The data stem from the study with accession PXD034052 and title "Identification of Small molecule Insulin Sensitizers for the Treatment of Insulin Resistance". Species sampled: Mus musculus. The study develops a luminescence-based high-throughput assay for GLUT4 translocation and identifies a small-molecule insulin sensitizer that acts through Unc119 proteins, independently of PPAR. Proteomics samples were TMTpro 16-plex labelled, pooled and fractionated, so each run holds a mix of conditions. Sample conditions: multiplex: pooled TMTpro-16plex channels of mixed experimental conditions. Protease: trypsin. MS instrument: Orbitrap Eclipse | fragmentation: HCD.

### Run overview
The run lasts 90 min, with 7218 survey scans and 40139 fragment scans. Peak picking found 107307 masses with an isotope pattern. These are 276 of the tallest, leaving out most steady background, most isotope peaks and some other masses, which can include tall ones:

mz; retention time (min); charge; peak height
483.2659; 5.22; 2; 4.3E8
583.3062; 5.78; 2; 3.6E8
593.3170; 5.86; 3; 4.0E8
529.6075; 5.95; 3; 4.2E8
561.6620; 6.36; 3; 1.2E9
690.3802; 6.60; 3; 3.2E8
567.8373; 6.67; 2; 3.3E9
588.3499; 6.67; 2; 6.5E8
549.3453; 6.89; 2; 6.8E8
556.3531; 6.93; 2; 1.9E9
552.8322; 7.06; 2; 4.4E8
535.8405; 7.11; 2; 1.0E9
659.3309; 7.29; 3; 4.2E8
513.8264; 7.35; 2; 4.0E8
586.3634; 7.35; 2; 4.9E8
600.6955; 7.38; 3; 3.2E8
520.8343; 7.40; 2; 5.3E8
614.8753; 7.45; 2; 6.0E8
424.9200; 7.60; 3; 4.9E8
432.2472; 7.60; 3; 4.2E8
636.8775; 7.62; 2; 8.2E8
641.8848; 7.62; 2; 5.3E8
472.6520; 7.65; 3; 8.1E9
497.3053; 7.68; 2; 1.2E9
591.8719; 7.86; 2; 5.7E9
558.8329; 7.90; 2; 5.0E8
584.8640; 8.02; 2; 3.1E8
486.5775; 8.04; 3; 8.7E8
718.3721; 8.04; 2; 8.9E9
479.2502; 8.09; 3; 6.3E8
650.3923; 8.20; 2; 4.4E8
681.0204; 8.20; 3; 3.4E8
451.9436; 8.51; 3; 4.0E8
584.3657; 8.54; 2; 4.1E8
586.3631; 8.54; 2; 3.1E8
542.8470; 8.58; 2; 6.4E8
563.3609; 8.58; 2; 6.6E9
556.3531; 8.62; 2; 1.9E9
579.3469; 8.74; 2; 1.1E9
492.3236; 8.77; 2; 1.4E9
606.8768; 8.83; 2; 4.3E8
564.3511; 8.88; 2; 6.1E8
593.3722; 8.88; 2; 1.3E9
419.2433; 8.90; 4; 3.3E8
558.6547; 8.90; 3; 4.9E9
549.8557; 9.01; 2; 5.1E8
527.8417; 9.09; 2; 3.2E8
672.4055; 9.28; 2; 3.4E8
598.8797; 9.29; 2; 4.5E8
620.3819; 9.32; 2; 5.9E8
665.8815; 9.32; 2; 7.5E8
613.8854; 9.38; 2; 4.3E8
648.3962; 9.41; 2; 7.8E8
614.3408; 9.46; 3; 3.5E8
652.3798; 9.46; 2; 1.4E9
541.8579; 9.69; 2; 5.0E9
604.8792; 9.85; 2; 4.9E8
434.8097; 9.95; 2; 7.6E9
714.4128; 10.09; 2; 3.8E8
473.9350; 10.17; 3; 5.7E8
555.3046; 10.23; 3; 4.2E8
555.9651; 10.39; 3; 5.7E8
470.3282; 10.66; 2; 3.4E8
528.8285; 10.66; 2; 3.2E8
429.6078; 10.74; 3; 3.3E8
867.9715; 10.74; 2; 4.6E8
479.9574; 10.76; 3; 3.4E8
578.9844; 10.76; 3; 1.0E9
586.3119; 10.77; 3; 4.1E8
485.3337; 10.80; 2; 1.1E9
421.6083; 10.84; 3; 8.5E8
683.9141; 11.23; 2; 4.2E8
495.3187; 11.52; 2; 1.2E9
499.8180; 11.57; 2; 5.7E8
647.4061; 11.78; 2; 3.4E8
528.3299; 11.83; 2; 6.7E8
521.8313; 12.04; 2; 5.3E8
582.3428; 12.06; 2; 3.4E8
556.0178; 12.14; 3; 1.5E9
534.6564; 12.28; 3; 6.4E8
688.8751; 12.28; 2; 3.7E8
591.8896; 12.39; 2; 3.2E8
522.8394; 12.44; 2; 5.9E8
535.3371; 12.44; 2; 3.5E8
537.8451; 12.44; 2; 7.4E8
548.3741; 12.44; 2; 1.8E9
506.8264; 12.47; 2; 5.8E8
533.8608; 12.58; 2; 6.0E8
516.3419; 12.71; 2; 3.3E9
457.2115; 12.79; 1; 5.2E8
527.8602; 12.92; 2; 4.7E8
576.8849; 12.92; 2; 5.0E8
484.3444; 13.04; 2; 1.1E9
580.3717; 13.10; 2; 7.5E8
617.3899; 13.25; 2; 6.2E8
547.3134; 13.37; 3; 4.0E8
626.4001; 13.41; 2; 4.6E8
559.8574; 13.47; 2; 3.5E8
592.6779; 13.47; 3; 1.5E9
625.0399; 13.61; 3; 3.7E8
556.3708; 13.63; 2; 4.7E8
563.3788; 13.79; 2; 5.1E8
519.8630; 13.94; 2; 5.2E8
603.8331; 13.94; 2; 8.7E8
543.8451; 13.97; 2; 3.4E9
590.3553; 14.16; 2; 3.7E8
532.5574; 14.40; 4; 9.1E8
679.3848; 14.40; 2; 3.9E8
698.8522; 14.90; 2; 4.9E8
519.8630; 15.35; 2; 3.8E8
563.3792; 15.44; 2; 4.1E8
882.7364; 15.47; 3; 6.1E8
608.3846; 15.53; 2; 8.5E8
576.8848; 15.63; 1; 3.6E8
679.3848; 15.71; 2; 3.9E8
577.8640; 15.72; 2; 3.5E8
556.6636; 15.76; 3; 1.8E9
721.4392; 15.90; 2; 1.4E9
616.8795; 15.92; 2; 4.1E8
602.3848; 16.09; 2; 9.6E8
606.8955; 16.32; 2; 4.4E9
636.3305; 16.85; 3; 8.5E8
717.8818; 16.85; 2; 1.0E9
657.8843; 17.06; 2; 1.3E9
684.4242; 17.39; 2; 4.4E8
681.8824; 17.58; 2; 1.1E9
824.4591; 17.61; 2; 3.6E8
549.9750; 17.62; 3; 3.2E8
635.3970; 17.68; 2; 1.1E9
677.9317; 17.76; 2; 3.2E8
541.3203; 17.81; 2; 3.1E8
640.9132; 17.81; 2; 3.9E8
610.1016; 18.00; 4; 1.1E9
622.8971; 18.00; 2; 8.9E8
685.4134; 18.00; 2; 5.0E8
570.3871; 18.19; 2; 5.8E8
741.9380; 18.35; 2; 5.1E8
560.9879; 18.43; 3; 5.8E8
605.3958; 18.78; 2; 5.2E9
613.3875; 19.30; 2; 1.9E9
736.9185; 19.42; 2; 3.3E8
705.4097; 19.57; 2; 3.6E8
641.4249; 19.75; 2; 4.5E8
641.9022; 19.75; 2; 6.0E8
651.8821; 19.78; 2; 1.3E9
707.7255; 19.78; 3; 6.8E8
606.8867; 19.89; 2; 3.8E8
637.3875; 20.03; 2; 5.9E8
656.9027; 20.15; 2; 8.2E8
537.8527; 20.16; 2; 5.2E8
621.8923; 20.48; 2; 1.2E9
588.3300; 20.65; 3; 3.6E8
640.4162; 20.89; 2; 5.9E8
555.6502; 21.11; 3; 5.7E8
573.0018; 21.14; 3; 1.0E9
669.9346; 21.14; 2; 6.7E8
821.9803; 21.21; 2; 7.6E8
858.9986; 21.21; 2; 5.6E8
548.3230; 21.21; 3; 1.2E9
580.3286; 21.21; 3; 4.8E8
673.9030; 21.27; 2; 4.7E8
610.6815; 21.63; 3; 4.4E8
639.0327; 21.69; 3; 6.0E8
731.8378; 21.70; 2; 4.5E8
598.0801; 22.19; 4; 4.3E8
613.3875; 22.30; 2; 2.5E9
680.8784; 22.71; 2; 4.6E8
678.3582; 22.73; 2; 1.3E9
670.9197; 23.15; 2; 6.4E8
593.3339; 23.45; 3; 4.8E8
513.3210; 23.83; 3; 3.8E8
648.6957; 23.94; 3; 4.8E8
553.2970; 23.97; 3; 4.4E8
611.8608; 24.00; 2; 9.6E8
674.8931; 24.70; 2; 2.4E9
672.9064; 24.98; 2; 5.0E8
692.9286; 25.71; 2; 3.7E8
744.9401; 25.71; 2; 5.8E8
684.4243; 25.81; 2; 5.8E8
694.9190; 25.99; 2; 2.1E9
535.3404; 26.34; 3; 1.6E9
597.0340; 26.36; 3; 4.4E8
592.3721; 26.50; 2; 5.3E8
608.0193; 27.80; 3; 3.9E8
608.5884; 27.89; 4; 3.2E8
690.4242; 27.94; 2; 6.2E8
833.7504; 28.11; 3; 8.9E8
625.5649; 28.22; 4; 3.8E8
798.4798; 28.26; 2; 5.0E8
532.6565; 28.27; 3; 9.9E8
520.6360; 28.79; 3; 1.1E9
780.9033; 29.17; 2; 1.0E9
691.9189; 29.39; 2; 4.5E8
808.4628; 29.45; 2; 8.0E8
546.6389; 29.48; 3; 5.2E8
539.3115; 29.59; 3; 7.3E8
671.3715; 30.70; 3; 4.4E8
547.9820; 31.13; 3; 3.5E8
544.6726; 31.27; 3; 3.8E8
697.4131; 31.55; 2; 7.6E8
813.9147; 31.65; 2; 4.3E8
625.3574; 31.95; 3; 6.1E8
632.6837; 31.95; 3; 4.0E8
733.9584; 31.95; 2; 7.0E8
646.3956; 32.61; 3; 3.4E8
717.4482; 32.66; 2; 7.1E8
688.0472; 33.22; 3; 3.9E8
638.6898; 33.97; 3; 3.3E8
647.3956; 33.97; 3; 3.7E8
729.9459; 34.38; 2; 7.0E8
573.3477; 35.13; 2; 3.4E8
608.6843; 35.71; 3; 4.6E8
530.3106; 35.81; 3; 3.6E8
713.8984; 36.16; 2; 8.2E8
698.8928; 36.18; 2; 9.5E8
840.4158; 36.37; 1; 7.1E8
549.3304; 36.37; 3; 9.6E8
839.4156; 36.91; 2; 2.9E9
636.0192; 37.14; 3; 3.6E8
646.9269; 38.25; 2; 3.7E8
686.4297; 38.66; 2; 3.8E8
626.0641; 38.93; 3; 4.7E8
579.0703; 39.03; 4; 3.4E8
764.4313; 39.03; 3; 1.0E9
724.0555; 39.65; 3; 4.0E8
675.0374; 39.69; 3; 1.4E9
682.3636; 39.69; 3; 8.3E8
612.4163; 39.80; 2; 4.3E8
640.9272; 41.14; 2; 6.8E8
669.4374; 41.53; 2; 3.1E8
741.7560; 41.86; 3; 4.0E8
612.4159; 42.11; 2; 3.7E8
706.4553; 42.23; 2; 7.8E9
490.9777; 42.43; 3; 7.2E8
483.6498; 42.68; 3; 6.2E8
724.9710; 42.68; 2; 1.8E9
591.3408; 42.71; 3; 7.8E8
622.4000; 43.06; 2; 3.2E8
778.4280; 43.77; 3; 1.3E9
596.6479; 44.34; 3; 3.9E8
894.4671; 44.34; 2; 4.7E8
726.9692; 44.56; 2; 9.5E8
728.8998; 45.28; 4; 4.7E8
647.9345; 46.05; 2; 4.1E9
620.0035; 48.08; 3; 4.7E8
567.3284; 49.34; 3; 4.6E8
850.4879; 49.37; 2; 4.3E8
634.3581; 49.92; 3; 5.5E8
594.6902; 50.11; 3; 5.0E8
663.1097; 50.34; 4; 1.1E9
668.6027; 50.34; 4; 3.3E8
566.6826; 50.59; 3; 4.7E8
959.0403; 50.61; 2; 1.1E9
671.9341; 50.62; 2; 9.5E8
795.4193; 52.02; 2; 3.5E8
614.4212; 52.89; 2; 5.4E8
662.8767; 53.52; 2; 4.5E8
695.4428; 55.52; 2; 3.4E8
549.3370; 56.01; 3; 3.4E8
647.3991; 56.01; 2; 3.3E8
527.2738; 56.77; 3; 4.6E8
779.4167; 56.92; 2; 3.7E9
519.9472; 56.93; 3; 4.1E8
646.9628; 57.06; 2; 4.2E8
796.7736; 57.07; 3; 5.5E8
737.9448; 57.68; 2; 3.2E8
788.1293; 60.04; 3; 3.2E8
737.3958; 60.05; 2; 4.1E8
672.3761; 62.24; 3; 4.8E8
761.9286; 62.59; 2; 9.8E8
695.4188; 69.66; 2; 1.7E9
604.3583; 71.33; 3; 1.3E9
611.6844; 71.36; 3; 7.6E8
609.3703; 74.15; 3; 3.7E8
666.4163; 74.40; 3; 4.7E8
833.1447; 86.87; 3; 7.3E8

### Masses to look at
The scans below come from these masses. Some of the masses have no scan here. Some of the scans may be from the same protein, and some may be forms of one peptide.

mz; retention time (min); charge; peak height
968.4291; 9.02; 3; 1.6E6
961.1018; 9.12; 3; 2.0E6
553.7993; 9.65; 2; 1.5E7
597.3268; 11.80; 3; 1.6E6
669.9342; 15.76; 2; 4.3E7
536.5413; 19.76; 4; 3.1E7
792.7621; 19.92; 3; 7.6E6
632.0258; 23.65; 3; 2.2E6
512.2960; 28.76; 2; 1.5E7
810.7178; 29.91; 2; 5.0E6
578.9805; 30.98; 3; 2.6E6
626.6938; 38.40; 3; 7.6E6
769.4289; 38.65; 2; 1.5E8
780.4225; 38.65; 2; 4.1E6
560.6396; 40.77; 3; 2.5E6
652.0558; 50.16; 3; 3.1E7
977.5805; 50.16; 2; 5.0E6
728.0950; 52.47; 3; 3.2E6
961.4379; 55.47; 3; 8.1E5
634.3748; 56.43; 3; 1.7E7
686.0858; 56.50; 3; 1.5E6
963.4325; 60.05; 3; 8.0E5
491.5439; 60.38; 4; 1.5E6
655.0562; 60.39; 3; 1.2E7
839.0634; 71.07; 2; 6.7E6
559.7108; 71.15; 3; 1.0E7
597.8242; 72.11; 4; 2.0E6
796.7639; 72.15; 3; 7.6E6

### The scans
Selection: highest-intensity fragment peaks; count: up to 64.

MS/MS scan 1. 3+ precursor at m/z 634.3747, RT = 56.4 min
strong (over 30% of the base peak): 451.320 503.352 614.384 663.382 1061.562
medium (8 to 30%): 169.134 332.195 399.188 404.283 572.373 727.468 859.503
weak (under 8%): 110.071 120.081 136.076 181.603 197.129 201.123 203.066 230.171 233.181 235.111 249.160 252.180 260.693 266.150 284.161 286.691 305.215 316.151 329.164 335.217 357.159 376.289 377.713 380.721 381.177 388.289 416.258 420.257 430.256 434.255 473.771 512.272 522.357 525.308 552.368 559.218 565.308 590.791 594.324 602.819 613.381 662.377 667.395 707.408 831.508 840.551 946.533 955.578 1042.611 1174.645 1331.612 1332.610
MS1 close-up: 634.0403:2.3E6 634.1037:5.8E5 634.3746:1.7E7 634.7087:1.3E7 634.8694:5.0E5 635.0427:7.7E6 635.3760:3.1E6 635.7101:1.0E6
Top hit: [TMTpro]-VVC[Carbamidomethyl]PVSDILYK[TMTpro]
ID confidence: 99%
Other possibilities: none close
From: Branched-chain-amino-acid aminotransferase, cytosolic (Bcat1, P24288)
Peak labels: 136.076 = imm. Y, 169.134 = int(PV-CO), 197.129 = int(PV), 203.066 = int(SD), 266.150 = int(PVS-H2O), 284.161 = int(PVS), 305.215 = cleaved tag, 316.151 = int(SDI), 357.159 = int(VC[Carbamidomethyl]P), 376.289 = a1, 399.188 = int(PVSD), 404.283 = b1, 451.320 = y1, 503.352 = b2, 512.272 = int(PVSDI), 614.384 = y2, 663.382 = b3, 727.468 = y3, 831.508 = a5, 840.551 = y4, 859.503 = b5, 946.533 = b6, 955.578 = y5, 1042.611 = y6, 1061.562 = b7, 1174.645 = b8

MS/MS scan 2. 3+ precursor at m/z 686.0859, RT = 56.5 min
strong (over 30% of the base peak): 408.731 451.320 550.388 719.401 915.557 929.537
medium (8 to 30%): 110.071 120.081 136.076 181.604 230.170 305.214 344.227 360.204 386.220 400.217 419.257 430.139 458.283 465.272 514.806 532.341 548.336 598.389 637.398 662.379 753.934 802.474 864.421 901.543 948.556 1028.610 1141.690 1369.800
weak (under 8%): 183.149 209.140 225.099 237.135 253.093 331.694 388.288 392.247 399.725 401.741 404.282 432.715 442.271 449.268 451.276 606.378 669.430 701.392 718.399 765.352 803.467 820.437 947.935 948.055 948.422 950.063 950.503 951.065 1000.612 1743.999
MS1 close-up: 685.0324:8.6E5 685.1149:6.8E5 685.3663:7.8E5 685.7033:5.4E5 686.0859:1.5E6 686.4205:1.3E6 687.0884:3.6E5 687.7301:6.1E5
Top hit: [TMTpro]-SGVNGPLVILDHVK[TMTpro]
ID confidence: 99%
Other possibilities: none close
From: V-type proton ATPase subunit B, brain isoform (Atp6v1b2, P62814)
Peak labels: 110.071 = imm. H, 209.140 = int(HV-CO), 225.099 = int(DH-CO), 237.135 = int(HV), 253.093 = int(DH), 305.214 = cleaved tag, 344.227 = y3^2+, 392.247 = b1, 401.741 = y4^2+, 449.268 = b2, 451.320 = y1, 458.283 = y5^2+, 548.336 = b3, 550.388 = y2, 662.379 = b4, 669.430 = y9^2+, 701.392 = b5-H2O, 719.401 = b5, 753.934 = b12^2+, 802.474 = y4, 803.467 = b13^2+, 901.543 = a7, 915.557 = y5, 929.537 = b7, 1000.612 = a8, 1028.610 = b8, 1141.690 = b9, 1369.800 = b11

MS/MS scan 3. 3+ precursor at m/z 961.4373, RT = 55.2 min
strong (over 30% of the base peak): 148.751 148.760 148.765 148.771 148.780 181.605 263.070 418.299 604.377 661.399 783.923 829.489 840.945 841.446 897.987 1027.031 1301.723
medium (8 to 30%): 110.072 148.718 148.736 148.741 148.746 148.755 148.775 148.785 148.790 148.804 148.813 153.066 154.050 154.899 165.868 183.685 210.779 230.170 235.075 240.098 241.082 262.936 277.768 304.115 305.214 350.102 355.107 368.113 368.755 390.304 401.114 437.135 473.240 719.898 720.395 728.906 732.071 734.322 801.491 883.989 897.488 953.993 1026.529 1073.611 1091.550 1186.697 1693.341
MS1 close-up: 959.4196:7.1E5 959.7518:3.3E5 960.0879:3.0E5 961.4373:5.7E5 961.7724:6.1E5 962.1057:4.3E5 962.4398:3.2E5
Top hit: [TMTpro]-IWGPAPFIDHQNIEEEC[Carbamidomethyl]SSM[Oxidation]DS
ID confidence: 99%
Other possibilities: none close
From: WD repeat-containing protein 26 (Wdr26, Q8C6G8)
Peak labels: 110.072 = imm. H, 304.115 = y3-CH4SO, 305.214 = cleaved tag, 350.102 = y3-H2O, 368.113 = y3, 390.304 = a1, 418.299 = b1, 437.135 = y4-H2O, 473.240 = int(PFID), 604.377 = b2, 661.399 = b3, 719.898 = b10^2+, 720.395 = b10^2+ 13C, 783.923 = b11^2+, 801.491 = a5, 829.489 = b5, 840.945 = b12^2+, 841.446 = b12^2+ 13C, 897.488 = b13^2+, 1026.529 = b15^2+, 1027.031 = b15^2+ 13C, 1073.611 = b7, 1186.697 = b8, 1301.723 = b9

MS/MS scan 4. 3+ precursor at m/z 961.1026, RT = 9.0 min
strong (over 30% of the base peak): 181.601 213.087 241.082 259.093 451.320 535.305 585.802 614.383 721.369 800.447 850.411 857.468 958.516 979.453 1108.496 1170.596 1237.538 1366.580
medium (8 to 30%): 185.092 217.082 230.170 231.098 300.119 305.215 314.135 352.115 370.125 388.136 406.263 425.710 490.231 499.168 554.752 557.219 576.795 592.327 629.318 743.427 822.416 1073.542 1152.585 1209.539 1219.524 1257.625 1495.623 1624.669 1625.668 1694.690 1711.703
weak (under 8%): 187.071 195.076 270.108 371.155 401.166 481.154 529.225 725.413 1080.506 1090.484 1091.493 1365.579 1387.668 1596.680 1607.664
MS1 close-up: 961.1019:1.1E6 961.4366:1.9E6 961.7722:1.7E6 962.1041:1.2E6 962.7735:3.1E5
Top hit: [TMTpro]-TEGEEEEEEEESPDTGGEYK[TMTpro]
ID confidence: 99%
Other possibilities: none close
From: X-ray repair cross-complementing protein 6 (Xrcc6, P23475)
Peak labels: 185.092 = int(SP), 187.071 = int(EG), 213.087 = int(PD), 217.082 = int(ES), 231.098 = int(EE-CO), 241.082 = int(EE-H2O), 259.093 = int(EE), 300.119 = int(SPD), 305.215 = cleaved tag, 314.135 = int(ESP), 370.125 = int(EEE-H2O), 371.155 = int(PDTG), 388.136 = int(EEE), 401.166 = int(SPDT), 406.263 = b1, 451.320 = y1, 535.305 = b2, 557.219 = int(PDTGGE), 576.795 = y8-H2O^2+, 585.802 = y8^2+, 592.327 = b3, 614.383 = y2, 629.318 = y9^2+, 721.369 = b4, 725.413 = y3-H2O, 743.427 = y3, 800.447 = y4, 822.416 = a5, 850.411 = b5, 857.468 = y5, 958.516 = y6, 979.453 = b6, 1073.542 = y7, 1080.506 = a7, 1090.484 = b7-H2O, 1091.493 = b7-H2O 13C, 1108.496 = b7, 1152.585 = y8-H2O, 1170.596 = y8, 1209.539 = a8, 1219.524 = b8-H2O, 1237.538 = b8, 1257.625 = y9, 1366.580 = b9, 1495.623 = b10, 1596.680 = a11, 1624.669 = b11, 1625.668 = b11 13C, 1711.703 = b12

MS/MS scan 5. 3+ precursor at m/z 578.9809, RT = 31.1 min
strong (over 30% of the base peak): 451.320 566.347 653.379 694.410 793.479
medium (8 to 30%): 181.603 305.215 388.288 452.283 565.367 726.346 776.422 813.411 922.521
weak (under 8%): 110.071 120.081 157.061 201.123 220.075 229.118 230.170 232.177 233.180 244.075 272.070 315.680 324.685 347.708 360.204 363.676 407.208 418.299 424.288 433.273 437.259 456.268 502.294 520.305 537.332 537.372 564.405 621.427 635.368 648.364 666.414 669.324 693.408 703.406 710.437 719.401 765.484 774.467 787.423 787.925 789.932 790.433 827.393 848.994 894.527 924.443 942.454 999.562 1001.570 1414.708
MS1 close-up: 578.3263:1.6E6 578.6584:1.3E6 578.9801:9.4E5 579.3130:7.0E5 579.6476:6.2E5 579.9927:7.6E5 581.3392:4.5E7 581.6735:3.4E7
Top hit: [TMTpro]-FIEVEC[Carbamidomethyl]SDK[TMTpro]
ID confidence: 99%
Other possibilities: none close
From: Cytosolic non-specific dipeptidase (Cndp2, Q9D1A2)
Peak labels: 120.081 = imm. F, 201.123 = int(EV-CO), 229.118 = int(EV), 305.215 = cleaved tag, 407.208 = y4^2+, 424.288 = a1, 451.320 = y1, 452.283 = b1, 537.372 = a2, 565.367 = b2, 566.347 = y2, 635.368 = y3-H2O, 653.379 = y3, 666.414 = a3, 694.410 = b3, 765.484 = a4, 793.479 = b4, 813.411 = y4, 894.527 = a5, 922.521 = b5, 924.443 = y5-H2O, 942.454 = y5

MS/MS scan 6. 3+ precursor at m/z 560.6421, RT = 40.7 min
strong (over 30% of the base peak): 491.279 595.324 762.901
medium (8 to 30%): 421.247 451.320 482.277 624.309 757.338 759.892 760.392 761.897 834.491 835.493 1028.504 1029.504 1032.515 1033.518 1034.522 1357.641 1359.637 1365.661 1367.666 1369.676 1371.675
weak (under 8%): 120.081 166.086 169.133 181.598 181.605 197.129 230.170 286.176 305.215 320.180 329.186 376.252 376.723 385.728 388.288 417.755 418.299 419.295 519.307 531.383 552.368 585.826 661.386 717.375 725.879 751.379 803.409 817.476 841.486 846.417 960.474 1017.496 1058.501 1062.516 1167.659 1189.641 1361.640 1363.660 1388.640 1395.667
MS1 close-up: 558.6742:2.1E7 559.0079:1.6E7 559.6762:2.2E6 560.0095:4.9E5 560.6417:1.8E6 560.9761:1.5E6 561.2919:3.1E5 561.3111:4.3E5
Top hit: unassigned

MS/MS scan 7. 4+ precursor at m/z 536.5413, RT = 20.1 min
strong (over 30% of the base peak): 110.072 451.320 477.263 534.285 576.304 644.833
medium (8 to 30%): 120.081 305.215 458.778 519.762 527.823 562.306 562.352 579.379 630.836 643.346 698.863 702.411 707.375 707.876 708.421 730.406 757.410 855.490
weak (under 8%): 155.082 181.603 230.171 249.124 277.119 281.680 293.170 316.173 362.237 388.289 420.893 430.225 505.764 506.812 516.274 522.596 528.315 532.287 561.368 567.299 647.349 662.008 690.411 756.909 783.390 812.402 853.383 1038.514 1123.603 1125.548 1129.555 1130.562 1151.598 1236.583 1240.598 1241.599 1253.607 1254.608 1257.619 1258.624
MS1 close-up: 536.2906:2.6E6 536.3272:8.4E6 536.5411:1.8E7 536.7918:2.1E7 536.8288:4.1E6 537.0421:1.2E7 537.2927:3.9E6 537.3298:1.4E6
Top hit: unassigned

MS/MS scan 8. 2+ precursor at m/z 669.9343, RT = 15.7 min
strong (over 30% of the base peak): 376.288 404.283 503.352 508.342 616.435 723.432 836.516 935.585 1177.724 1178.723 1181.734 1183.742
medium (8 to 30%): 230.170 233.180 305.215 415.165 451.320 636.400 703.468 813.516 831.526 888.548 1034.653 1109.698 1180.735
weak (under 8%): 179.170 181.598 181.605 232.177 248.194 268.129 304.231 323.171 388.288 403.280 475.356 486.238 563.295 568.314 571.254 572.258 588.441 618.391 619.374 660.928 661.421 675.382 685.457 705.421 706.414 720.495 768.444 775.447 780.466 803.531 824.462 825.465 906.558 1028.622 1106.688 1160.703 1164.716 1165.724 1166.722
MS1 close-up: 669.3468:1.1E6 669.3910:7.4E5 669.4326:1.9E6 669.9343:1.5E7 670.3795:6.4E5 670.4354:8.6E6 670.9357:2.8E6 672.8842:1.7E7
Top hit: [TMTpro]-VVISQGK[TMTpro]
ID confidence: 99%
Other possibilities: none close
From: Dihydropyrimidinase-related protein 2 (Dpysl2, O08553) (or a close relative)
Peak labels: 305.215 = cleaved tag, 376.288 = a1, 404.283 = b1, 451.320 = y1, 475.356 = a2, 503.352 = b2, 508.342 = y2, 588.441 = a3, 616.435 = b3, 618.391 = y3-H2O, 619.374 = y3-NH3, 636.400 = y3, 660.928 = precursor-H2O^2+, 661.421 = precursor-NH3^2+, 685.457 = b4-H2O, 703.468 = b4, 705.421 = y4-H2O, 723.432 = y4, 803.531 = a5, 813.516 = b5-H2O, 831.526 = b5, 836.516 = y5, 888.548 = b6, 935.585 = y6

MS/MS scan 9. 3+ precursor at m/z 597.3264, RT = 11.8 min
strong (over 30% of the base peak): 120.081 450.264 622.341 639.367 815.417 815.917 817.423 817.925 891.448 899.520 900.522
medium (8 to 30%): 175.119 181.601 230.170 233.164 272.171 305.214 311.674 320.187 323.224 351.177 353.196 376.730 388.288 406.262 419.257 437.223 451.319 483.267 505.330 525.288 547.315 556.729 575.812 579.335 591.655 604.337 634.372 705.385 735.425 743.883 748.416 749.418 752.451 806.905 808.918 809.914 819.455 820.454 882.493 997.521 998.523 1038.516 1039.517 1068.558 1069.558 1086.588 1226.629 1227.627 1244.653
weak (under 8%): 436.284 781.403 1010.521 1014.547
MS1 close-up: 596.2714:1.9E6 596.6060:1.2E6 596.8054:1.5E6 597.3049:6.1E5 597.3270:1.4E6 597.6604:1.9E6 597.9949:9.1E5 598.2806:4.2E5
Top hit: [TMTpro]-NQGTADFLPNRPR
ID confidence: 99%
Other possibilities: none close
From: Lysyl oxidase homolog 1 (Loxl1, P97873)
Peak labels: 120.081 = imm. F, 175.119 = y1, 272.171 = y2, 305.214 = cleaved tag, 311.674 = y5-NH3^2+, 320.187 = y5^2+, 376.730 = y6^2+, 419.257 = b1, 450.264 = y7^2+, 525.288 = y4-NH3, 547.315 = b2, 591.655 = precursor-NH3^3+, 604.337 = b3, 639.367 = y5, 705.385 = b4, 735.425 = y6-NH3, 752.451 = y6, 882.493 = y7-NH3, 891.448 = b6, 899.520 = y7, 900.522 = y7 13C, 997.521 = y8-NH3, 1010.521 = a7, 1014.547 = y8, 1038.516 = b7, 1039.517 = b7 13C, 1068.558 = y9-NH3, 1069.558 = y9-NH3 13C, 1226.629 = y11-NH3, 1227.627 = y11-NH3 13C

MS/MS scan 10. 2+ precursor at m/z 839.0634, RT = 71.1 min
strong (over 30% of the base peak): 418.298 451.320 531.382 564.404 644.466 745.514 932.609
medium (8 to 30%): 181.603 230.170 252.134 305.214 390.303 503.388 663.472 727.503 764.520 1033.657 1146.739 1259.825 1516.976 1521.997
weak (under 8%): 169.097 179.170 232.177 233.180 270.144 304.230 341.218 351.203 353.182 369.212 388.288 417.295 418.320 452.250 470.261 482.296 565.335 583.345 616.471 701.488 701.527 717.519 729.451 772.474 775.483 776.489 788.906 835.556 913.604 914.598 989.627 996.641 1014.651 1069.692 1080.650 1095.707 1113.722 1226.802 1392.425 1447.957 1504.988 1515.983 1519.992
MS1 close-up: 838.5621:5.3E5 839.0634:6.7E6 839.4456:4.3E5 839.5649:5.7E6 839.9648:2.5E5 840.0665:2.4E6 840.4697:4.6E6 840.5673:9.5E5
Top hit: [TMTpro]-LIITPATVLK[TMTpro]
ID confidence: 99%
Other possibilities: none close
From: Branched-chain-amino-acid aminotransferase, cytosolic (Bcat1, P24288)
Peak labels: 169.097 = int(PA), 252.134 = int(TPA-H2O), 270.144 = int(TPA), 305.214 = cleaved tag, 369.212 = int(PATV), 390.303 = a1, 418.298 = b1, 451.320 = y1, 482.296 = int(PATVL), 503.388 = a2, 531.382 = b2, 564.404 = y2, 616.471 = a3, 644.466 = b3, 663.472 = y3, 717.519 = a4, 727.503 = b4-H2O, 745.514 = b4, 764.520 = y4, 835.556 = y5, 913.604 = b6, 914.598 = y6-H2O, 932.609 = y6, 996.641 = b7-H2O, 1014.651 = b7, 1033.657 = y7, 1095.707 = b8-H2O, 1113.722 = b8, 1146.739 = y8, 1226.802 = b9, 1259.825 = y9

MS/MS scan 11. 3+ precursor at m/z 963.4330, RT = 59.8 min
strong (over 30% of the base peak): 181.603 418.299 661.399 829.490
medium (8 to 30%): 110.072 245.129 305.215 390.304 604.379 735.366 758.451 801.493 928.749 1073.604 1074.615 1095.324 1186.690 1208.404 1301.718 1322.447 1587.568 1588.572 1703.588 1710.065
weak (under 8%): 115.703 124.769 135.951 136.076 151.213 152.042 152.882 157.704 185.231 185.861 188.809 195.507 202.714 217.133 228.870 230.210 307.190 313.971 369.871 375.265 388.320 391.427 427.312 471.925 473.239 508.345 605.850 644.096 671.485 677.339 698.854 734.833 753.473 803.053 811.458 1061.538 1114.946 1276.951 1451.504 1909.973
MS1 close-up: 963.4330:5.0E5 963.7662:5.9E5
Against scan 3, this peptide measures about 5.99 Da heavier. The peaks in common include scan 3's b1, b2, b3, b5, b7, b8 and b9.
Top hit: [TMTpro]-IWGPAPFIDHQNIEEEC[Carbamidomethyl]SSMDS + a sodium ion in place of a proton (+21.982 Da) (site open)
ID confidence: 90%
Other possibilities: none close
From: WD repeat-containing protein 26 (Wdr26, Q8C6G8)
Peak labels: 110.072 = imm. H, 305.215 = cleaved tag, 390.304 = a1, 418.299 = b1, 473.239 = int(PFID), 604.379 = b2, 661.399 = b3, 758.451 = b4, 801.493 = a5, 829.490 = b5, 1073.604 = b7, 1074.615 = b7 13C, 1095.324 = y9, 1186.690 = b8, 1208.404 = y10, 1301.718 = b9, 1322.447 = y11, 1587.568 = y13, 1588.572 = y13 13C

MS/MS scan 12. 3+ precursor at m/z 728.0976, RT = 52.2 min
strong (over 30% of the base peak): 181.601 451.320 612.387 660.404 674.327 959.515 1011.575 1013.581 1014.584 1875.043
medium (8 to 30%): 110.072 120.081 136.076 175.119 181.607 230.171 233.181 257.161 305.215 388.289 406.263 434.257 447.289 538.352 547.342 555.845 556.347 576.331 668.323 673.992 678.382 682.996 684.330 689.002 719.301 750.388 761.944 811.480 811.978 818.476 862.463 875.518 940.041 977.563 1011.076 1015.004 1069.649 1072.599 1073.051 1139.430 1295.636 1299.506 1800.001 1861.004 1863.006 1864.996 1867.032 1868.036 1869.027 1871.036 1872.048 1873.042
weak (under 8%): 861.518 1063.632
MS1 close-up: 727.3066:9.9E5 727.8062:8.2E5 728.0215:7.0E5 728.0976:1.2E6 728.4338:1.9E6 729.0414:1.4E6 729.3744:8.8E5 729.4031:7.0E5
Top hit: [TMTpro]-ELMK[TMTpro]LPSDVVTSVR
ID confidence: 99%
Other possibilities: none close
From: Ornithine aminotransferase, mitochondrial (Oat, P29758)
Peak labels: 175.119 = y1, 257.161 = y2-NH3, 305.215 = cleaved tag, 406.263 = a1, 434.257 = b1, 547.342 = b2, 555.845 = b4^2+, 612.387 = b5^2+, 660.404 = y6, 678.382 = b3, 761.944 = b8^2+, 811.480 = b9^2+, 811.978 = b9^2+ 13C, 818.476 = y12^2+, 862.463 = y8, 959.515 = y9, 1072.599 = y10

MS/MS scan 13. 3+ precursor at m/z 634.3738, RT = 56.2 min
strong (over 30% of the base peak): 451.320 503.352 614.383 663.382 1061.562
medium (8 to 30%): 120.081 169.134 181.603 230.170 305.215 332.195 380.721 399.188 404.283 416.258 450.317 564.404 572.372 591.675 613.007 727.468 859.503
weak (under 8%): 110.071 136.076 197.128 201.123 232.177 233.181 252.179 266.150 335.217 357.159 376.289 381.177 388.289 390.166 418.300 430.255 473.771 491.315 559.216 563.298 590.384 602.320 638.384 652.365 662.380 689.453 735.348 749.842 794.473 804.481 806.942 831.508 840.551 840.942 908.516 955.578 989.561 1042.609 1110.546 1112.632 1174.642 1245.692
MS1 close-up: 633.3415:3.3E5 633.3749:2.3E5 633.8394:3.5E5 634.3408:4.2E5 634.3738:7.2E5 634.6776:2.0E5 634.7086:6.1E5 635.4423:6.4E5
The same precursor as scan 1 and at about the same time. Recurring here: scan 1's b7, b8, y1, y2, y3, y4, y5 and y6.
Top hit: [TMTpro]-VVC[Carbamidomethyl]PVSDILYK[TMTpro]
ID confidence: 99%
Other possibilities: none close
From: Branched-chain-amino-acid aminotransferase, cytosolic (Bcat1, P24288)
Peak labels: 136.076 = imm. Y, 169.134 = int(PV-CO), 197.128 = int(PV), 305.215 = cleaved tag, 357.159 = int(VC[Carbamidomethyl]P), 376.289 = a1, 399.188 = int(PVSD), 404.283 = b1, 451.320 = y1, 503.352 = b2, 614.383 = y2, 663.382 = b3, 727.468 = y3, 831.508 = a5, 840.551 = y4, 859.503 = b5, 955.578 = y5, 1042.609 = y6, 1061.562 = b7, 1174.642 = b8

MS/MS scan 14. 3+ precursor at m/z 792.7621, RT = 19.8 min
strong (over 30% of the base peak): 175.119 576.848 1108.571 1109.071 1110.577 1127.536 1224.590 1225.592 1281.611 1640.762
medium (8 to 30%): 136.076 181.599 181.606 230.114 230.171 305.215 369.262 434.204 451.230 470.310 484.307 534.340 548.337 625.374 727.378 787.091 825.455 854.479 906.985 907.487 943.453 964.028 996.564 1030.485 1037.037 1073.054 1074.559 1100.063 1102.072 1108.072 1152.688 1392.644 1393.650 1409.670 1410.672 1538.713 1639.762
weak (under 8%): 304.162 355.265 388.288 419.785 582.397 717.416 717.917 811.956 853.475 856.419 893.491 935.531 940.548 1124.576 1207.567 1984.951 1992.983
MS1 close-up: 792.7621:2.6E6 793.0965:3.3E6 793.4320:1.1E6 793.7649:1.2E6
Top hit: [TMTpro]-K[TMTpro]TEQGPPSSEYIFER
ID confidence: 99%
Other possibilities: none close
From: Ornithine aminotransferase, mitochondrial (Oat, P29758)
Peak labels: 136.076 = imm. Y, 175.119 = y1, 304.162 = y2, 305.215 = cleaved tag, 369.262 = b1^2+, 419.785 = b2^2+, 434.204 = y3-NH3, 451.230 = y3, 484.307 = b3^2+, 548.337 = b4^2+, 576.848 = b5^2+, 625.374 = b6^2+, 717.416 = b8^2+, 717.917 = b8^2+ 13C, 727.378 = y5, 787.091 = precursor-NH3^3+, 825.455 = b10^2+, 856.419 = y6, 906.985 = b11^2+, 907.487 = b11^2+ 13C, 943.453 = y7, 1030.485 = y8, 1127.536 = y9, 1152.688 = b5, 1207.567 = y10-NH3, 1224.590 = y10, 1225.592 = y10 13C, 1281.611 = y11, 1392.644 = y12-NH3, 1393.650 = y12-NH3 13C, 1409.670 = y12, 1410.672 = y12 13C, 1538.713 = y13, 1639.762 = y14, 1640.762 = y14 13C

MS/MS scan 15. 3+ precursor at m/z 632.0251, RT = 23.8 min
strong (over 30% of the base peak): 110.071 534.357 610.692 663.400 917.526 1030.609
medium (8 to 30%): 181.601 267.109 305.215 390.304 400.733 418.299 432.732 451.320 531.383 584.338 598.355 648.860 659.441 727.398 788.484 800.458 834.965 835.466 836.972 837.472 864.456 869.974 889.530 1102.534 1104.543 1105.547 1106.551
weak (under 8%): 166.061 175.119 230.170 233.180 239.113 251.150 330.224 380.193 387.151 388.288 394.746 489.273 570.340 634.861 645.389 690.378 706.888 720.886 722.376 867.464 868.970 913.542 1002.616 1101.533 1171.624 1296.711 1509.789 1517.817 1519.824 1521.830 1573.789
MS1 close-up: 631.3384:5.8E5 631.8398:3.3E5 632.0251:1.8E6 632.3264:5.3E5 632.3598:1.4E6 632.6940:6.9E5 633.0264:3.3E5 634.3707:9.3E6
Top hit: [TMTpro]-LLQEEIHEM[Oxidation]K[TMTpro]
ID confidence: 99%
Other possibilities: none close
From: Isoform 2 of Inhibitor of nuclear factor kappa-B kinase-interacting protein (Ikbip, Q9DBZ1-2)
Peak labels: 110.071 = imm. H, 239.113 = int(HE-CO), 251.150 = int(IH), 267.109 = int(HE), 305.215 = cleaved tag, 380.193 = int(EIH), 387.151 = int(QEE), 390.304 = a1, 400.733 = y4-CH4SO^2+, 418.299 = b1, 432.732 = y4^2+, 451.320 = y1, 489.273 = y5^2+, 531.383 = b2, 534.357 = y2-CH4SO, 584.338 = b7^2+, 598.355 = y2, 610.692 = precursor-CH4SO^3+, 648.860 = b8^2+, 659.441 = b3, 663.400 = y3-CH4SO, 722.376 = b9^2+, 727.398 = y3, 788.484 = b4, 800.458 = y4-CH4SO, 864.456 = y4, 889.530 = a5, 913.542 = y5-CH4SO, 917.526 = b5, 1002.616 = a6, 1030.609 = b6, 1171.624 = y7-CH4SO, 1296.711 = b8

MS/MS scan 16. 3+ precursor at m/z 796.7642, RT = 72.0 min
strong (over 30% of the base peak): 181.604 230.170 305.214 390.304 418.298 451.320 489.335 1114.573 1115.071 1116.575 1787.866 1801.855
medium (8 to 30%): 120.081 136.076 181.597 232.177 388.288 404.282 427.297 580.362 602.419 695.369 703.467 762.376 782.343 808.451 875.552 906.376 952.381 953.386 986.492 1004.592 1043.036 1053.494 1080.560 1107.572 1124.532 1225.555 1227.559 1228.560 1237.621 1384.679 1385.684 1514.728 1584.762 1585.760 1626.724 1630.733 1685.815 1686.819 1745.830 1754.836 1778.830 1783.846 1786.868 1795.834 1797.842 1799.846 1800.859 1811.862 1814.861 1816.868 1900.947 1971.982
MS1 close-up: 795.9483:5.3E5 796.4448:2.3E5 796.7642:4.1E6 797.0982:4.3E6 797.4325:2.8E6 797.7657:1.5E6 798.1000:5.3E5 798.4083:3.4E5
Top hit: [TMTpro]-LALTTAEFLAYQC[Carbamidomethyl]EK[TMTpro] + a sodium ion in place of a proton (+21.982 Da) (site open)
ID confidence: 90%
Other possibilities: none close
From: V-type proton ATPase subunit B, brain isoform (Atp6v1b2, P62814) (or a close relative)
Peak labels: 120.081 = imm. F, 136.076 = imm. Y, 305.214 = cleaved tag, 390.304 = a1, 418.298 = b1, 451.320 = y1, 489.335 = b2, 602.419 = b3, 703.467 = b4, 762.376 = y3, 875.552 = b6, 1004.592 = b7, 1053.494 = y5, 1124.532 = y6, 1237.621 = y7, 1384.679 = y8, 1385.684 = y8 13C, 1584.762 = y10, 1585.760 = y10 13C, 1685.815 = y11, 1686.819 = y11 13C, 1786.868 = y12, 1787.866 = y12 13C

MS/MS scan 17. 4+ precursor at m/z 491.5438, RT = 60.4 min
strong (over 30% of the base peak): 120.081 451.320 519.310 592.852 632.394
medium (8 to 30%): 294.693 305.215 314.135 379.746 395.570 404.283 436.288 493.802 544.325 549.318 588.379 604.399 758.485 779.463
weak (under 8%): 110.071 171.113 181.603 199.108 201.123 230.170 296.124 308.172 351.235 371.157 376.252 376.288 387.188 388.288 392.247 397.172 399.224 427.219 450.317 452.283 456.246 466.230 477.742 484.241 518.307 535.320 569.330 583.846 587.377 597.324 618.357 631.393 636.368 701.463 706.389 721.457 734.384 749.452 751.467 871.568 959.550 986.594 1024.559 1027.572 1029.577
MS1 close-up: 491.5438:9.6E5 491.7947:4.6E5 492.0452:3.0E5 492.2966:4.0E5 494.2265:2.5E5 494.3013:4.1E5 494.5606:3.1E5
Top hit: [TMTpro]-VDLFPTDIGLHK[TMTpro]
ID confidence: 99%
Other possibilities: none close
From: Protein-glutamine gamma-glutamyltransferase 2 (Tgm2, P21981)
Peak labels: 110.071 = imm. H, 120.081 = imm. F, 171.113 = int(IG), 199.108 = int(PT), 294.693 = y2^2+, 296.124 = int(PTD-H2O), 305.215 = cleaved tag, 308.172 = int(GLH), 314.135 = int(PTD), 351.235 = y3^2+, 376.288 = a1, 379.746 = y4^2+, 387.188 = int(TDIG), 395.570 = y8^3+, 399.224 = int(DIGL), 404.283 = b1, 427.219 = int(PTDI), 436.288 = y5^2+, 451.320 = y1, 484.241 = int(PTDIG), 493.802 = y6^2+, 519.310 = b2, 535.320 = y7-H2O^2+, 544.325 = y7^2+, 583.846 = y8-H2O^2+, 588.379 = y2, 592.852 = y8^2+, 597.324 = int(PTDIGL), 604.399 = a3, 632.394 = b3, 701.463 = y3, 751.467 = a4, 758.485 = y4, 779.463 = b4, 871.568 = y5, 959.550 = b6-H2O, 986.594 = y6

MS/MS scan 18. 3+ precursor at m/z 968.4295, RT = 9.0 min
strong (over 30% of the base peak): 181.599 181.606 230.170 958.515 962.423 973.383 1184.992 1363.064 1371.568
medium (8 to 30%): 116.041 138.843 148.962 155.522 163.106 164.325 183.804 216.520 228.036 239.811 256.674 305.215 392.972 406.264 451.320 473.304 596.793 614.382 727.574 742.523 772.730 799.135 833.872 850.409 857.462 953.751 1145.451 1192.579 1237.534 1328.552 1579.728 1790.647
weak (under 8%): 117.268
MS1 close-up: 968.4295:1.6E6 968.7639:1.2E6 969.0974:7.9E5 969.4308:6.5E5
Top hit: [TMTpro]-TEGEEEEEEEESPDTGGEYK[TMTpro] and a sodium ion in place of a proton (+21.982 Da), position not fixed by the fragments
ID confidence: 40%
Other possibilities: none close
From: X-ray repair cross-complementing protein 6 (Xrcc6, P23475), if the peptide is right
Peak labels: 305.215 = cleaved tag, 406.264 = b1, 451.320 = y1, 596.793 = y8^2+, 614.382 = y2, 833.872 = y12^2+, 850.409 = b5, 857.462 = y5, 958.515 = y6, 962.423 = precursor-H2O^3+, 1184.992 = y18^2+, 1192.579 = y8, 1237.534 = b8

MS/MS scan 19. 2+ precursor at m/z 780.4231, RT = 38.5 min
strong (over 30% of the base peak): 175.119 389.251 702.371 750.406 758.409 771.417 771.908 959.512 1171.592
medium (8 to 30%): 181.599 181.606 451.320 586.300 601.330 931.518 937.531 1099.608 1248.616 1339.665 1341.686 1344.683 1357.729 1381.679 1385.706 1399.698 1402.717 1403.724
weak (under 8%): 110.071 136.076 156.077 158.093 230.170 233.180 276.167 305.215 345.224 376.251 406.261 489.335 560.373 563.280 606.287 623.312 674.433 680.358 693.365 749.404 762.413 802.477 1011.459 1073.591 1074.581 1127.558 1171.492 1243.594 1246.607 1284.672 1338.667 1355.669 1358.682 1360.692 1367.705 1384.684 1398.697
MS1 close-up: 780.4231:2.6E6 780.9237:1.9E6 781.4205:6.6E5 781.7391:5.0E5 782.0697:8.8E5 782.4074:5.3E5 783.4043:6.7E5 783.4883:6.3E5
Top hit: [TMTpro]-TVFGVEPDLTR with a sodium ion in place of a proton (+21.982 Da) (unlocalised)
ID confidence: 90%
Other possibilities: none close
From: Cytosolic non-specific dipeptidase (Cndp2, Q9D1A2)
Peak labels: 158.093 = y1-NH3, 175.119 = y1, 276.167 = y2, 305.215 = cleaved tag, 389.251 = y3, 406.261 = b1, 601.330 = y5, 771.417 = precursor-H2O^2+, 771.908 = precursor-NH3^2+, 931.518 = a6, 959.512 = b6, 1171.592 = b8, 1284.672 = b9, 1367.705 = b10-H2O

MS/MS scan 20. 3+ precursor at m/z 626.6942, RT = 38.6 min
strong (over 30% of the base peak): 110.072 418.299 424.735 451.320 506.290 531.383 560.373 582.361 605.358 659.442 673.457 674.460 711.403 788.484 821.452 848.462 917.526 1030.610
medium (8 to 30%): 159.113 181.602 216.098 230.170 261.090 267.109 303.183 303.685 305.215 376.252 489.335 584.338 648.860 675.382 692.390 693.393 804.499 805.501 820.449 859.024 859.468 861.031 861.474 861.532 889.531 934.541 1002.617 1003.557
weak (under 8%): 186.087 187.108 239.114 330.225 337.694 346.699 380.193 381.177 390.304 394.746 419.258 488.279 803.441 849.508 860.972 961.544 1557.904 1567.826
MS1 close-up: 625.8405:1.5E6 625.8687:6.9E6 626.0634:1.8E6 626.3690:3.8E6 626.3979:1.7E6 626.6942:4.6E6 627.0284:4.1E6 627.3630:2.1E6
Against scan 15, the neutral mass is about 15.99 Da lighter. The peaks in common include that scan's b2, b3, b4, b5, b6, b7^2+, b8^2+ and y1. Shifted by that mass, divided by the ion's charge: scan 15's y2 to 582.361, y3 to 711.403, y4 to 848.462, y4^2+ to 424.735.
Top hit: [TMTpro]-LLQEEIHEMK[TMTpro]
ID confidence: 99%
Other possibilities: none close
From: Isoform 2 of Inhibitor of nuclear factor kappa-B kinase-interacting protein (Ikbip, Q9DBZ1-2)
Peak labels: 110.072 = imm. H, 239.114 = int(HE-CO), 261.090 = int(EM), 267.109 = int(HE), 305.215 = cleaved tag, 380.193 = int(EIH), 390.304 = a1, 418.299 = b1, 424.735 = y4^2+, 451.320 = y1, 531.383 = b2, 582.361 = y2, 584.338 = b7^2+, 648.860 = b8^2+, 659.442 = b3, 693.393 = y3-H2O, 711.403 = y3, 788.484 = b4, 848.462 = y4, 889.531 = a5, 917.526 = b5, 961.544 = y5, 1002.617 = a6, 1030.610 = b6

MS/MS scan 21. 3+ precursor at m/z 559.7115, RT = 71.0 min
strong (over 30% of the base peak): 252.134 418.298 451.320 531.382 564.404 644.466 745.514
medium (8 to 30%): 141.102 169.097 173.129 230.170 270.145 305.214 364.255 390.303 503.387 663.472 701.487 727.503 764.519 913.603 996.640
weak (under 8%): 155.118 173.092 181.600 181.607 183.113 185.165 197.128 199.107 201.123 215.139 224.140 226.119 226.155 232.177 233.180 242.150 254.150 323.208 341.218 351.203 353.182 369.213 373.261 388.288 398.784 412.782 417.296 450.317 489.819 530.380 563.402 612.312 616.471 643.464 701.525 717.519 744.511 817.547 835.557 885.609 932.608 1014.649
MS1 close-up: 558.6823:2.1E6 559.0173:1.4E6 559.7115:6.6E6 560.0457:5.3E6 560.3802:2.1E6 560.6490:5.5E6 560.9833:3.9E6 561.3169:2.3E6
The same neutral mass as scan 10, at another charge and at about the same time. The peaks in common include scan 10's b6, b7, y1, y2, y3, y4, y5 and y6.
Top hit: [TMTpro]-LIITPATVLK[TMTpro]
ID confidence: 99%
Other possibilities: none close
From: Branched-chain-amino-acid aminotransferase, cytosolic (Bcat1, P24288)
Peak labels: 141.102 = int(PA-CO), 169.097 = int(PA), 173.092 = int(AT), 173.129 = int(TV-CO), 183.113 = int(TV-H2O), 197.128 = int(IT-H2O), 199.107 = int(TP), 201.123 = int(TV), 215.139 = int(IT), 252.134 = int(TPA-H2O), 270.145 = int(TPA), 305.214 = cleaved tag, 369.213 = int(PATV), 390.303 = a1, 418.298 = b1, 451.320 = y1, 503.387 = a2, 531.382 = b2, 564.404 = y2, 616.471 = a3, 644.466 = b3, 663.472 = y3, 717.519 = a4, 727.503 = b4-H2O, 745.514 = b4, 764.519 = y4, 817.547 = y5-H2O, 835.557 = y5, 885.609 = a6, 913.603 = b6, 932.608 = y6, 996.640 = b7-H2O, 1014.649 = b7

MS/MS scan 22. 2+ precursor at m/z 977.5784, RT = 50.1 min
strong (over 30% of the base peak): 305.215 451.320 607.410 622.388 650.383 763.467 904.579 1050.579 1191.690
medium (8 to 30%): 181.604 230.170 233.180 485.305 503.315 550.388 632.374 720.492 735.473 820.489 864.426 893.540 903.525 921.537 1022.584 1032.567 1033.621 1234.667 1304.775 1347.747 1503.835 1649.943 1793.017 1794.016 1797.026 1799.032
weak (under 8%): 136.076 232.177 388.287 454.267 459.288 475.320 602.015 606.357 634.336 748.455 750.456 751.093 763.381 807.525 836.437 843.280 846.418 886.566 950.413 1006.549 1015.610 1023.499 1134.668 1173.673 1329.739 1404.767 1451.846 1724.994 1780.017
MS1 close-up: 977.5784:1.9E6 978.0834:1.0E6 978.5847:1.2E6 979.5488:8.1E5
Top hit: [TMTpro]-PTFIGTEPSLGVK[TMTpro]
ID confidence: 99%
Other possibilities: none close
From: Branched-chain-amino-acid aminotransferase, cytosolic (Bcat1, P24288)
Peak labels: 305.215 = cleaved tag, 451.320 = y1, 454.267 = int(PSLGV), 475.320 = a2, 485.305 = b2-H2O, 503.315 = b2, 550.388 = y2, 607.410 = y3, 622.388 = a3, 632.374 = b3-H2O, 650.383 = b3, 720.492 = y4, 735.473 = a4, 763.467 = b4, 807.525 = y5, 820.489 = b5, 886.566 = y6-H2O, 893.540 = a6, 903.525 = b6-H2O, 904.579 = y6, 921.537 = b6, 1015.610 = y7-H2O, 1022.584 = a7, 1032.567 = b7-H2O, 1033.621 = y7, 1050.579 = b7, 1134.668 = y8, 1173.673 = y9-H2O, 1191.690 = y9, 1234.667 = b9, 1304.775 = y10, 1329.739 = b10-H2O, 1347.747 = b10, 1404.767 = b11, 1451.846 = y11, 1503.835 = b12

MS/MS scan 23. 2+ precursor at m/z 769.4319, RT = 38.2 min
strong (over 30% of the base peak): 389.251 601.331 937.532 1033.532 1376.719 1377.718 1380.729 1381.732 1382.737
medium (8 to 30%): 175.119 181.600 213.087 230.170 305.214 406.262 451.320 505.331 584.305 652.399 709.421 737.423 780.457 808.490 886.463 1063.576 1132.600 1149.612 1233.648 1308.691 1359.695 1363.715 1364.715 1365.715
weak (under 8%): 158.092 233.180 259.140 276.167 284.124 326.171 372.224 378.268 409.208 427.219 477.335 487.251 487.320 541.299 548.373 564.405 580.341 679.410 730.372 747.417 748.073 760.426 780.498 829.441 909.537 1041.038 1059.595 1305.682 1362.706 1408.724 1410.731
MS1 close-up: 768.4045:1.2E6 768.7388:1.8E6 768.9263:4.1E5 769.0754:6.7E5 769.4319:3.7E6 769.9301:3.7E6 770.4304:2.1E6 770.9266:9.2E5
Compared with scan 19, this peptide measures about 21.98 Da lighter. The peaks in common include scan 19's b1, y1, y2, y3 and y5. Shifted by that mass: that scan's b6 to 937.532, b8 to 1149.612.
Top hit: [TMTpro]-TVFGVEPDLTR
ID confidence: 99%
Other possibilities: none close
From: Cytosolic non-specific dipeptidase (Cndp2, Q9D1A2)
Peak labels: 158.092 = y1-NH3, 175.119 = y1, 213.087 = int(PD), 259.140 = y2-NH3, 276.167 = y2, 305.214 = cleaved tag, 326.171 = int(VEP), 372.224 = y3-NH3, 378.268 = a1, 389.251 = y3, 406.262 = b1, 427.219 = int(PDLT), 477.335 = a2, 487.251 = y4-NH3, 487.320 = b2-H2O, 505.331 = b2, 584.305 = y5-NH3, 601.331 = y5, 652.399 = b3, 709.421 = b4, 730.372 = y6, 760.426 = precursor-H2O^2+, 780.498 = a5, 808.490 = b5, 829.441 = y7, 886.463 = y8, 909.537 = a6, 937.532 = b6, 1033.532 = y9, 1132.600 = y10, 1149.612 = b8

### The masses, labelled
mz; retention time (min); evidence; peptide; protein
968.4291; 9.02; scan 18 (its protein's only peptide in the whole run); [TMTpro]-TEGEEEEEEEESPDTGGEYK[TMTpro], carrying a sodium ion in place of a proton (+21.982 Da) at an undetermined site (only a guess); Xrcc6, if the peptide is right (rests on one peptide)
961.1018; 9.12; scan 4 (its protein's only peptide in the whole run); [TMTpro]-TEGEEEEEEEESPDTGGEYK[TMTpro]; Xrcc6 (rests on one peptide)
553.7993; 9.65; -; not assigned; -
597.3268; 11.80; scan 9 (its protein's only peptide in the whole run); [TMTpro]-NQGTADFLPNRPR; Loxl1 (rests on one peptide)
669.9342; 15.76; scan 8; [TMTpro]-VVISQGK[TMTpro]; Dpysl2 (or a close relative)
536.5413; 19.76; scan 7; not assigned; -
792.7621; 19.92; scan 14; [TMTpro]-K[TMTpro]TEQGPPSSEYIFER; Oat
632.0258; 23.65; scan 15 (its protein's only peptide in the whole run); [TMTpro]-LLQEEIHEM[Oxidation]K[TMTpro]; Ikbip (rests on one peptide)
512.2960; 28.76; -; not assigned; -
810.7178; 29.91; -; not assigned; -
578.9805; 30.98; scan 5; [TMTpro]-FIEVEC[Carbamidomethyl]SDK[TMTpro]; Cndp2
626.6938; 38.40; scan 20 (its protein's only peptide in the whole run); [TMTpro]-LLQEEIHEMK[TMTpro]; Ikbip (rests on one peptide)
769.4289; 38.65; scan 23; [TMTpro]-TVFGVEPDLTR; Cndp2
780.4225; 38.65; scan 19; [TMTpro]-TVFGVEPDLTR, carrying a sodium ion in place of a proton (+21.982 Da) at an undetermined site; Cndp2
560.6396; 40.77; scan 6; not assigned; -
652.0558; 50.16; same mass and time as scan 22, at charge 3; [TMTpro]-PTFIGTEPSLGVK[TMTpro]; Bcat1
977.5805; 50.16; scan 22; [TMTpro]-PTFIGTEPSLGVK[TMTpro]; Bcat1
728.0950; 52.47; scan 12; [TMTpro]-ELMK[TMTpro]LPSDVVTSVR; Oat
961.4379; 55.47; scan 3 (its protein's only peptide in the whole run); [TMTpro]-IWGPAPFIDHQNIEEEC[Carbamidomethyl]SSM[Oxidation]DS; Wdr26 (rests on one peptide)
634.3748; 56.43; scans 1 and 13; [TMTpro]-VVC[Carbamidomethyl]PVSDILYK[TMTpro]; Bcat1
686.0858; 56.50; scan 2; [TMTpro]-SGVNGPLVILDHVK[TMTpro]; Atp6v1b2
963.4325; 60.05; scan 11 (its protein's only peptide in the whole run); [TMTpro]-IWGPAPFIDHQNIEEEC[Carbamidomethyl]SSMDS plus a sodium ion in place of a proton (+21.982 Da), site not determined; Wdr26 (rests on one peptide)
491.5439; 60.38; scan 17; [TMTpro]-VDLFPTDIGLHK[TMTpro]; Tgm2
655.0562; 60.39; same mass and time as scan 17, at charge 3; [TMTpro]-VDLFPTDIGLHK[TMTpro]; Tgm2
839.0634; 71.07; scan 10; [TMTpro]-LIITPATVLK[TMTpro]; Bcat1
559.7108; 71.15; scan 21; [TMTpro]-LIITPATVLK[TMTpro]; Bcat1
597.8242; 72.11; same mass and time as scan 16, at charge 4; [TMTpro]-LALTTAEFLAYQC[Carbamidomethyl]EK[TMTpro] plus a sodium ion in place of a proton (+21.982 Da), site not determined; Atp6v1b2 (or a close relative)
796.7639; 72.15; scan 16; [TMTpro]-LALTTAEFLAYQC[Carbamidomethyl]EK[TMTpro] + a sodium ion in place of a proton (+21.982 Da) (site open); Atp6v1b2 (or a close relative)

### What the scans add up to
- Scans 1, 10, 13, 21 and 22: 3 peptides of Branched-chain-amino-acid aminotransferase, cytosolic (Bcat1, P24288). These scans cover residues 30-39, 164-176 and 336-346 of its 386 residues.
- Scans 2 and 16: 2 peptides of V-type proton ATPase subunit B, brain isoform (Atp6v1b2, P62814). These scans cover residues 51-64 and 277-291 of its 511 residues. 1 of the peptides could also come from a close relative.
- Scans 5, 19 and 23: 2 peptides of Cytosolic non-specific dipeptidase (Cndp2, Q9D1A2). These scans cover residues 217-225 and 403-413 of its 475 residues.
- Scans 12 and 14: 2 peptides of Ornithine aminotransferase, mitochondrial (Oat, P29758). These scans cover residues 32-46 and 359-372 of its 439 residues.